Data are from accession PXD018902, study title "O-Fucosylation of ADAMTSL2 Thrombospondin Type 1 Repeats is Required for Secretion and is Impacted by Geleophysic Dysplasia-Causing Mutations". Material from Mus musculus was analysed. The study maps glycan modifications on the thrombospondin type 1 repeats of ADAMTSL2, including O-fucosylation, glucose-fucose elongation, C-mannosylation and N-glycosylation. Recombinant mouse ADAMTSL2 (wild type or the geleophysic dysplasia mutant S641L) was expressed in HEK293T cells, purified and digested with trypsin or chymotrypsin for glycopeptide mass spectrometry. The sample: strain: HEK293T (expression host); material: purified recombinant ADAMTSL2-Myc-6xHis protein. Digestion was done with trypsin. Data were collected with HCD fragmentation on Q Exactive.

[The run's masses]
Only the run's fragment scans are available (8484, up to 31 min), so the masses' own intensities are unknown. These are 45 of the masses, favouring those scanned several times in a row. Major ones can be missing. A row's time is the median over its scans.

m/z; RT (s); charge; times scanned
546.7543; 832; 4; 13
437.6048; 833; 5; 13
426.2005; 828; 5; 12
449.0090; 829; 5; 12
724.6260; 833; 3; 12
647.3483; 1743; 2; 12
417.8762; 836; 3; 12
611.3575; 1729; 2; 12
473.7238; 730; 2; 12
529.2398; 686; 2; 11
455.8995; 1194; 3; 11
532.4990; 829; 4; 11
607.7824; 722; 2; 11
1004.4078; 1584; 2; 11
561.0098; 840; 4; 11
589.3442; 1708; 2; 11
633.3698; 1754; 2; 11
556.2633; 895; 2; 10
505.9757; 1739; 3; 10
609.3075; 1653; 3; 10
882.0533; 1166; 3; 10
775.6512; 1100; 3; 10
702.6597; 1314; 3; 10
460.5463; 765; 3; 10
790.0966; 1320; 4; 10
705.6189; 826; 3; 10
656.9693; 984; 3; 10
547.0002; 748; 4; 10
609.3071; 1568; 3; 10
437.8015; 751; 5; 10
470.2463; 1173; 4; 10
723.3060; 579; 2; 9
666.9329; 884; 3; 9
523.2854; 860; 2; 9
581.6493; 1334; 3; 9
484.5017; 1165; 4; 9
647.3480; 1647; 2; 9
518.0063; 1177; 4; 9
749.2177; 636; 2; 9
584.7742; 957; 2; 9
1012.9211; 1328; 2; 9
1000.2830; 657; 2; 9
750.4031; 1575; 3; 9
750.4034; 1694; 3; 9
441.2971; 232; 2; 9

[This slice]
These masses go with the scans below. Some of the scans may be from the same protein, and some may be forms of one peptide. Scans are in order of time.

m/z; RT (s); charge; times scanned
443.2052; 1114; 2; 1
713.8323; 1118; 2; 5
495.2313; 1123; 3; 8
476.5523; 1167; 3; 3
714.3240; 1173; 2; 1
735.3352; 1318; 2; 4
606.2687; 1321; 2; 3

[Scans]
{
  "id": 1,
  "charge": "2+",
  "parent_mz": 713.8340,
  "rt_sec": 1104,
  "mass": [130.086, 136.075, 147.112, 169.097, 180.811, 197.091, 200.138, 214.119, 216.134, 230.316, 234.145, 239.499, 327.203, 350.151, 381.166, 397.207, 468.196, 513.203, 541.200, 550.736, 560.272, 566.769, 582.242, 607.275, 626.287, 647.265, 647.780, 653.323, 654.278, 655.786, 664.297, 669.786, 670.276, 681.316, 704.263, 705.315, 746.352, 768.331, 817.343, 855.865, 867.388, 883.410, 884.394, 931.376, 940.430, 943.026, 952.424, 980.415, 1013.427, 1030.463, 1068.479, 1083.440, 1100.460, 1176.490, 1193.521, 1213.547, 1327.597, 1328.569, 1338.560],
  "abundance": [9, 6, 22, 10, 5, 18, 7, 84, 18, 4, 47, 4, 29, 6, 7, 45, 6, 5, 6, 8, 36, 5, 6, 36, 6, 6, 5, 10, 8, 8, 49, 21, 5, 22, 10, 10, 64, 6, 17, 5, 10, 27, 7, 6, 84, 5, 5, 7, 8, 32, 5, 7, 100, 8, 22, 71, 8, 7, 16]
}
Leading candidate: VNLC(+57.02)GHWYYSK
Confidence: 99%
Next best: none found
Source protein: ADAMTS-like protein 2 (Adamtsl2, Q7TSK7)
Peaks accounted for:
147.112 → y1
234.145 → y2
397.207 → y3
560.272 → y4
746.352 → y5
883.410 → y6
940.430 → y7
1100.460 → y8
550.736 → y8²⁺
1213.547 → y9
607.275 → y9²⁺
1327.597 → y10
664.297 → y10²⁺
214.119 → b2
327.203 → b3
681.316 → b6
867.388 → b7
1030.463 → b8
1193.521 → b9
130.086 → y1-NH3
216.134 → y2-H2O
1083.440 → y8-NH3
655.786 → y10-NH3²⁺
197.091 → b2-NH3
1013.427 → b8-NH3
1176.490 → b9-NH3
653.323 → a6
705.315 → parent-NH3²⁺
350.151 → internal WY
381.166 → internal GHW
541.200 → internal C(+57.02)GHW
136.075 → immonium Y

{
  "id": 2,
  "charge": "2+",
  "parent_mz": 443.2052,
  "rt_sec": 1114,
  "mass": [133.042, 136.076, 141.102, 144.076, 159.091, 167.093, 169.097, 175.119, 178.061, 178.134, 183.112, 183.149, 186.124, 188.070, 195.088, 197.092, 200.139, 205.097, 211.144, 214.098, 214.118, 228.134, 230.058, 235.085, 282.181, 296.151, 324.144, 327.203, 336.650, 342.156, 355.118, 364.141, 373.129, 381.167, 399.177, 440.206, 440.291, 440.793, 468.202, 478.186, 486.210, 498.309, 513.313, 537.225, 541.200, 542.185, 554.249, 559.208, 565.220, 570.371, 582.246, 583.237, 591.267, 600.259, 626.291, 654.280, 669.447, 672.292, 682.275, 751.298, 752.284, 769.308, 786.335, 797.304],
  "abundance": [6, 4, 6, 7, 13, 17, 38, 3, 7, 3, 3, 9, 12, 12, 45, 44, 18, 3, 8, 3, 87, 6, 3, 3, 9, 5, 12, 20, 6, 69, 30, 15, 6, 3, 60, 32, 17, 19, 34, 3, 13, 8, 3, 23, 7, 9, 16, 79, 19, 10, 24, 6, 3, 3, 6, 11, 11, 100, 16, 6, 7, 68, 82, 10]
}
Against scan 1, the neutral mass is about 541.26 Da lighter. Shared peaks include that scan's b2 and b3. Moved by the same mass: scan 1's y5 to 205.097 (y1 here), y6 to 342.156 (y2 here), y7 to 399.177 (y3 here), y8 to 559.208 (y4 here), y9 to 672.292 (y5 here).
Leading candidate: VNLC(+57.02)GHW
Confidence: 99%
Next best: none found
Source protein: ADAMTS-like protein 2 (Adamtsl2, Q7TSK7)
Peaks accounted for:
205.097 → y1
342.156 → y2
399.177 → y3
559.208 → y4
672.292 → y5
336.650 → y5²⁺
786.335 → y6
214.118 → b2
327.203 → b3
324.144 → y2-H2O
381.167 → y3-H2O
541.200 → y4-H2O
769.308 → y6-NH3
197.092 → b2-NH3
186.124 → a2
167.093 → internal GH-CO
195.088 → internal GH
200.139 → internal NL-CO
228.134 → internal NL
355.118 → internal C(+57.02)GH
468.202 → internal LC(+57.02)GH
133.042 → immonium C(cam)
159.091 → immonium W

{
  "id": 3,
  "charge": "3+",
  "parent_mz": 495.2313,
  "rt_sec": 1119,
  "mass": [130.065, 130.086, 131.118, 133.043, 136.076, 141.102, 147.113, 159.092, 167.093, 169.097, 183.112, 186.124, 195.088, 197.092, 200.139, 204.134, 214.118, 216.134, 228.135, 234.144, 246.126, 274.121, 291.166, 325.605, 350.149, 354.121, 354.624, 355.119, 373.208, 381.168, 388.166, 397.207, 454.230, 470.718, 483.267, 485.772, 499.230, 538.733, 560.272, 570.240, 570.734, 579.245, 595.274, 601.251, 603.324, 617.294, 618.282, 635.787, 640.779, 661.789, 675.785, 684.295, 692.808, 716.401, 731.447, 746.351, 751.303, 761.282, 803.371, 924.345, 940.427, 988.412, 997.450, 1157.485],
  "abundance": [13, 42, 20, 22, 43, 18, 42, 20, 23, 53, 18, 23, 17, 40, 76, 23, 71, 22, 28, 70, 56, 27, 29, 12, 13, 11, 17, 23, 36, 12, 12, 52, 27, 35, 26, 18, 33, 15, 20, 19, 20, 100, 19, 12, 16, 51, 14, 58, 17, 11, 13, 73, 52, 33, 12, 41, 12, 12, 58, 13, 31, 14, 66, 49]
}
Relative to scan 1, the neutral mass is about 57.02 Da heavier. Shared peaks include scan 1's b2, y1, y2, y3, y4 and y5. Moved by the same mass, divided by the ion's charge: scan 1's y6 to 940.427, y7 to 997.450, y8 to 1157.485, y8²⁺ to 579.245, y9²⁺ to 635.787.
Leading candidate: VNLC(+57.02)GH(+57.02)WYYSK
Confidence: 70%
Next best: none found
Source protein: ADAMTS-like protein 2 (Adamtsl2, Q7TSK7), if the peptide is right
Peaks accounted for:
147.113 → y1
234.144 → y2
397.207 → y3
560.272 → y4
746.351 → y5
940.427 → y6
470.718 → y6²⁺
997.450 → y7
499.230 → y7²⁺
1157.485 → y8
579.245 → y8²⁺
635.787 → y9²⁺
692.808 → y10²⁺
214.118 → b2
130.086 → y1-NH3
216.134 → y2-H2O
570.240 → y8-H2O²⁺
570.734 → y8-NH3²⁺
684.295 → y10-NH3²⁺
197.092 → b2-NH3
186.124 → a2
200.139 → internal NL-CO
228.135 → internal NL
246.126 → internal LC(+57.02)-CO
274.121 → internal LC(+57.02)
350.149 → internal WY
381.168 → internal H(+57.02)W
388.166 → internal NLC(+57.02)
601.251 → internal GH(+57.02)WY
133.043 → immonium C(cam)
136.076 → immonium Y
159.092 → immonium W

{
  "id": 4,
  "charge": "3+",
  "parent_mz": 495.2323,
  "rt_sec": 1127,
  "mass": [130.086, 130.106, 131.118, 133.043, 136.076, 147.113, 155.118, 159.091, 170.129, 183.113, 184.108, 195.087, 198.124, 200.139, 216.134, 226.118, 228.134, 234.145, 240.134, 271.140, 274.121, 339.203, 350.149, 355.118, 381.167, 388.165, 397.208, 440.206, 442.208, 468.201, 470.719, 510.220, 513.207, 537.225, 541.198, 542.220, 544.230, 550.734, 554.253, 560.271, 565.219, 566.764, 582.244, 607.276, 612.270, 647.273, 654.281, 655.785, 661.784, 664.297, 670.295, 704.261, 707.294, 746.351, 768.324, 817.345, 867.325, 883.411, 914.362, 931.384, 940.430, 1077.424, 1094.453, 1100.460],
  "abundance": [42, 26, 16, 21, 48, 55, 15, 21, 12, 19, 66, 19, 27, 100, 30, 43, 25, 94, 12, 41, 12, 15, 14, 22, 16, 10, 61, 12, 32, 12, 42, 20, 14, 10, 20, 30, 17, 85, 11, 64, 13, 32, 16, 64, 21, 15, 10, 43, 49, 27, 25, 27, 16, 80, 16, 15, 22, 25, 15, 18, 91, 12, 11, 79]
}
Relative to scan 1, the neutral mass is about 57.02 Da heavier. Recurring here: scan 1's y4, y5, y6, y7, y8, y8²⁺, y9²⁺ and y10²⁺. Moved by the same mass: that scan's b2 to 271.140.
Leading candidate: (+57.02)-VNLC(+57.02)GHWYYSK
Confidence: 85%
Next best: none found
Source protein: ADAMTS-like protein 2 (Adamtsl2, Q7TSK7)
Peaks accounted for:
147.113 → y1
234.145 → y2
397.208 → y3
560.271 → y4
746.351 → y5
883.411 → y6
442.208 → y6²⁺
940.430 → y7
470.719 → y7²⁺
1100.460 → y8
550.734 → y8²⁺
607.276 → y9²⁺
664.297 → y10²⁺
271.140 → b2
130.086 → y1-NH3
216.134 → y2-H2O
542.220 → y8-NH3²⁺
655.785 → y10-NH3²⁺
195.087 → internal GH
200.139 → internal NL-CO
228.134 → internal NL
274.121 → internal LC(+57.02)
350.149 → internal WY
355.118 → internal C(+57.02)GH
381.167 → internal GHW
388.165 → internal NLC(+57.02)
468.201 → internal LC(+57.02)GH
541.198 → internal C(+57.02)GHW
544.230 → internal GHWY
133.043 → immonium C(cam)
136.076 → immonium Y
159.091 → immonium W

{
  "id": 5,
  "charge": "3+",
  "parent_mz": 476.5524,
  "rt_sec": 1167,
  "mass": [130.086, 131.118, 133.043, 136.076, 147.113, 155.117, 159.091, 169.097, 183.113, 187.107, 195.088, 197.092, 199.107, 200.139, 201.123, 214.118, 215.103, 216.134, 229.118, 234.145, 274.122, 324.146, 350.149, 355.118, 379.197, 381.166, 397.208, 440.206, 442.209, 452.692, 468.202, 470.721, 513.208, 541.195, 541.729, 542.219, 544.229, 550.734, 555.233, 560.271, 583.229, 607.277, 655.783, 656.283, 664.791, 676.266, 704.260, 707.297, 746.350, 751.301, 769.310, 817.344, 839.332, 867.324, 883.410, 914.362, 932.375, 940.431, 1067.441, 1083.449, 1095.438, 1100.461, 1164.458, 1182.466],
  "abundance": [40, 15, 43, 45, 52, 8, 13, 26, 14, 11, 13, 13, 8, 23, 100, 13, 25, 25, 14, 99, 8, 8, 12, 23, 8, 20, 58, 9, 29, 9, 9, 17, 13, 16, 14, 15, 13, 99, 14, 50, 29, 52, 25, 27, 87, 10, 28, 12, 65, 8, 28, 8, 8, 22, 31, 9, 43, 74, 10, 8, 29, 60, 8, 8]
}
Compared with scan 1, this peptide measures about 0.98 Da heavier. Shared peaks include scan 1's y3, y4, y5, y6, y7, y8, y8²⁺ and y9²⁺. Moved by the same mass, divided by the ion's charge: that scan's b2 to 215.103, y10²⁺ to 664.791.
Leading candidate: VN(+0.98)LC(+57.02)GHWYYSK
Confidence: 99%
Next best: none found
Source protein: ADAMTS-like protein 2 (Adamtsl2, Q7TSK7)
Peaks accounted for:
147.113 → y1
234.145 → y2
397.208 → y3
199.107 → y3²⁺
560.271 → y4
746.350 → y5
883.410 → y6
442.209 → y6²⁺
940.431 → y7
470.721 → y7²⁺
1100.461 → y8
550.734 → y8²⁺
607.277 → y9²⁺
664.791 → y10²⁺
215.103 → b2
130.086 → y1-NH3
216.134 → y2-H2O
379.197 → y3-H2O
541.729 → y8-H2O²⁺
542.219 → y8-NH3²⁺
655.783 → y10-H2O²⁺
656.283 → y10-NH3²⁺
197.092 → b2-H2O
187.107 → a2
195.088 → internal GH
201.123 → internal N(+0.98)L-CO
229.118 → internal N(+0.98)L
274.122 → internal LC(+57.02)
324.146 → internal HW
350.149 → internal WY
355.118 → internal C(+57.02)GH
381.166 → internal GHW
468.202 → internal LC(+57.02)GH
541.195 → internal C(+57.02)GHW
544.229 → internal GHWY
133.043 → immonium C(cam)
136.076 → immonium Y
159.091 → immonium W

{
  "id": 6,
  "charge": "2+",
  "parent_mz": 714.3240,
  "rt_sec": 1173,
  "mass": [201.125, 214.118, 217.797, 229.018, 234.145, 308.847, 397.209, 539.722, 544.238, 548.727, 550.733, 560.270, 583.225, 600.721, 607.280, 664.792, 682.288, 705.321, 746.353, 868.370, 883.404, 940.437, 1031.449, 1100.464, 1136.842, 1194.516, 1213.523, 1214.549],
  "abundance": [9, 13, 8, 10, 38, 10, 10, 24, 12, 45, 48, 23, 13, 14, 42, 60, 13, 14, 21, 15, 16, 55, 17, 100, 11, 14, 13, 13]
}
The same neutral mass as scan 5, in a different charge state and at about the same time. Recurring here: that scan's y4, y5, y6, y7, y8, y8²⁺, y9²⁺ and y10²⁺.
Leading candidate: VN(+0.98)LC(+57.02)GHWYYSK
Confidence: 90%
Next best: none found
Source protein: ADAMTS-like protein 2 (Adamtsl2, Q7TSK7)
Peaks accounted for:
234.145 → y2
397.209 → y3
560.270 → y4
746.353 → y5
883.404 → y6
940.437 → y7
1100.464 → y8
550.733 → y8²⁺
1213.523 → y9
607.280 → y9²⁺
664.792 → y10²⁺
682.288 → b6
868.370 → b7
1031.449 → b8
1194.516 → b9
705.321 → parent-H2O²⁺

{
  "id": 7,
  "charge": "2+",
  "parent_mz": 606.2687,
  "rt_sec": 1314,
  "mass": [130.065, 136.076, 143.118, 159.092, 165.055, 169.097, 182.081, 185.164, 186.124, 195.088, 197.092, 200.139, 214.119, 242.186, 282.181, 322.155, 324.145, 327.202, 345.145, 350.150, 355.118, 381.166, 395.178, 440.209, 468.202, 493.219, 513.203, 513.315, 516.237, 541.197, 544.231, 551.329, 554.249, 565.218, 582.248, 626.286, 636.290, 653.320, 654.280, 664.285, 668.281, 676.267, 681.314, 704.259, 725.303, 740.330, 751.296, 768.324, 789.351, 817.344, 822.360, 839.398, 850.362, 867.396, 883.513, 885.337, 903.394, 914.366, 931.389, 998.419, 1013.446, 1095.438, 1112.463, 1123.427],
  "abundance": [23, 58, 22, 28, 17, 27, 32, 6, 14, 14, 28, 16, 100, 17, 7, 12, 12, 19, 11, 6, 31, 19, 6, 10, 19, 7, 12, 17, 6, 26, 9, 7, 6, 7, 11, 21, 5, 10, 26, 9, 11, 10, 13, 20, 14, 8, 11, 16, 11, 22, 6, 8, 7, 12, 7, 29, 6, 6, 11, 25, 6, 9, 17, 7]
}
Relative to scan 1, this peptide measures about 215.13 Da lighter. Recurring here: that scan's b2, b3, b6 and b7. Moved by the same mass: scan 1's y3 to 182.081 (y1 here), y4 to 345.145 (y2 here), y6 to 668.281 (y4 here), y7 to 725.303 (y5 here), y8 to 885.337 (y6 here).
Leading candidate: VNLC(+57.02)GHWYY
Confidence: 99%
Next best: none found
Source protein: ADAMTS-like protein 2 (Adamtsl2, Q7TSK7)
Peaks accounted for:
182.081 → y1
345.145 → y2
668.281 → y4
725.303 → y5
885.337 → y6
998.419 → y7
1112.463 → y8
214.119 → b2
327.202 → b3
681.314 → b6
867.396 → b7
1095.438 → y8-NH3
197.092 → b2-NH3
664.285 → b6-NH3
850.362 → b7-NH3
186.124 → a2
653.320 → a6
839.398 → a7
195.088 → internal GH
322.155 → internal WY-CO
324.145 → internal HW
350.150 → internal WY
355.118 → internal C(+57.02)GH
381.166 → internal GHW
468.202 → internal LC(+57.02)GH
541.197 → internal C(+57.02)GHW
544.231 → internal GHWY
136.076 → immonium Y
159.092 → immonium W

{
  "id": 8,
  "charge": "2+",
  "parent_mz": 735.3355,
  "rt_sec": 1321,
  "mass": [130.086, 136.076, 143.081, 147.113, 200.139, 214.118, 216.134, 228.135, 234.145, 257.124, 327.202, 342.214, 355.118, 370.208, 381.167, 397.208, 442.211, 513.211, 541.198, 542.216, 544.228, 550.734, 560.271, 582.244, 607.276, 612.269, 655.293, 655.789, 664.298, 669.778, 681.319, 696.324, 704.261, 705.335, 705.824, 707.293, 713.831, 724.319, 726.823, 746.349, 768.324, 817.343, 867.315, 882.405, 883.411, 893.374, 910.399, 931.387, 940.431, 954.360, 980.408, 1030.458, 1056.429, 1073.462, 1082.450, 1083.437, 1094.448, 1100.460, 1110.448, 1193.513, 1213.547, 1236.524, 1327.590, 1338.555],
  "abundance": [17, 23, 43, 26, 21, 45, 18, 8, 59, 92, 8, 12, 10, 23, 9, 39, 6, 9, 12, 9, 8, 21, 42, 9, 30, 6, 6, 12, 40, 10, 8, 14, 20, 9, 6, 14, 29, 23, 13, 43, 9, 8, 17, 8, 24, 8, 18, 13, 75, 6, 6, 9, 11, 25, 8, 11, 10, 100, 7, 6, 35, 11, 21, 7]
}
Against scan 4, the neutral mass is about 14.02 Da lighter. Shared peaks include scan 4's y5, y6, y6²⁺, y7, y8, y8²⁺, y9²⁺ and y10²⁺. Moved by the same mass: that scan's b2 to 257.124.
Leading candidate: (+43.01)-VNLC(+57.02)GHWYYSK
Confidence: 85%
Next best: none found
Source protein: ADAMTS-like protein 2 (Adamtsl2, Q7TSK7)
Peaks accounted for:
147.113 → y1
234.145 → y2
397.208 → y3
560.271 → y4
746.349 → y5
883.411 → y6
442.211 → y6²⁺
940.431 → y7
1100.460 → y8
550.734 → y8²⁺
1213.547 → y9
607.276 → y9²⁺
1327.590 → y10
664.298 → y10²⁺
143.081 → b1
257.124 → b2
370.208 → b3
724.319 → b6
910.399 → b7
1073.462 → b8
1236.524 → b9
130.086 → y1-NH3
216.134 → y2-H2O
1082.450 → y8-H2O
1083.437 → y8-NH3
542.216 → y8-NH3²⁺
655.293 → y10-H2O²⁺
655.789 → y10-NH3²⁺
513.211 → b4-NH3
707.293 → b6-NH3
893.374 → b7-NH3
1056.429 → b8-NH3
342.214 → a3
696.324 → a6
882.405 → a7
726.823 → parent-NH3²⁺
200.139 → internal NL-CO
228.135 → internal NL
355.118 → internal C(+57.02)GH
381.167 → internal GHW
541.198 → internal C(+57.02)GHW
544.228 → internal GHWY
136.076 → immonium Y

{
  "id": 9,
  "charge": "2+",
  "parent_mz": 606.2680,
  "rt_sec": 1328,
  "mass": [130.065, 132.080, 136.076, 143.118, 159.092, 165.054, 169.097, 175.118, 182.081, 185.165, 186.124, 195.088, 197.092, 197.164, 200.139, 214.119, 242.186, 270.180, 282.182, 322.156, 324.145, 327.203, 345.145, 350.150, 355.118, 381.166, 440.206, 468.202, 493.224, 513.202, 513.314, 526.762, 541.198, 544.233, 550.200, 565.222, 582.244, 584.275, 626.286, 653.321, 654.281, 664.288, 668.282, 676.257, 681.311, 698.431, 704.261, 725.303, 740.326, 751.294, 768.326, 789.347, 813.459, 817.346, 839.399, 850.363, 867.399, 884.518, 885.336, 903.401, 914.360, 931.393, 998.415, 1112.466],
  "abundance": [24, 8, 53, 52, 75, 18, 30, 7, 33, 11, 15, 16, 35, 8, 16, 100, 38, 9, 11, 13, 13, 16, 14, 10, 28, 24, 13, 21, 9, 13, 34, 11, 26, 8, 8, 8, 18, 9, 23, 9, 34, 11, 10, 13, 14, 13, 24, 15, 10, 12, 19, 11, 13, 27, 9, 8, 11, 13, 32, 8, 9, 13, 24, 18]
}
The same precursor as scan 7 and at about the same time. The peaks in common include scan 7's b7, y1, y2, y4, y5, y6, y7 and y8.
Leading candidate: VNLC(+57.02)GHWYY
Confidence: 99%
Next best: none found
Source protein: ADAMTS-like protein 2 (Adamtsl2, Q7TSK7)
Peaks accounted for:
182.081 → y1
345.145 → y2
668.282 → y4
725.303 → y5
885.336 → y6
998.415 → y7
1112.466 → y8
214.119 → b2
327.203 → b3
681.311 → b6
867.399 → b7
197.092 → b2-NH3
664.288 → b6-NH3
850.363 → b7-NH3
186.124 → a2
653.321 → a6
839.399 → a7
355.118 → internal C(+57.02)GH
381.166 → internal GHW
468.202 → internal LC(+57.02)GH
541.198 → internal C(+57.02)GHW
544.233 → internal GHWY
136.076 → immonium Y
159.092 → immonium W

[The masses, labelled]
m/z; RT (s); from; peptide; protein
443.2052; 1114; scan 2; VNLC(+57.02)GHW; Adamtsl2
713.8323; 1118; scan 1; VNLC(+57.02)GHWYYSK; Adamtsl2
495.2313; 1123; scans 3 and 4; (+57.02)-VNLC(+57.02)GHWYYSK; Adamtsl2
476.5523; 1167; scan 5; VN(+0.98)LC(+57.02)GHWYYSK; Adamtsl2
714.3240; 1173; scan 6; VN(+0.98)LC(+57.02)GHWYYSK; Adamtsl2
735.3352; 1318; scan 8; (+43.01)-VNLC(+57.02)GHWYYSK; Adamtsl2
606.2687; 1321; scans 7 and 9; VNLC(+57.02)GHWYY; Adamtsl2

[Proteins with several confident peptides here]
- Scans 1, 2, 4, 5, 6, 7, 8 and 9: 3 peptides of ADAMTS-like protein 2 (Adamtsl2, Q7TSK7). These scans cover residues 936-946 of its 957 residues. Scan 3 may belong here too.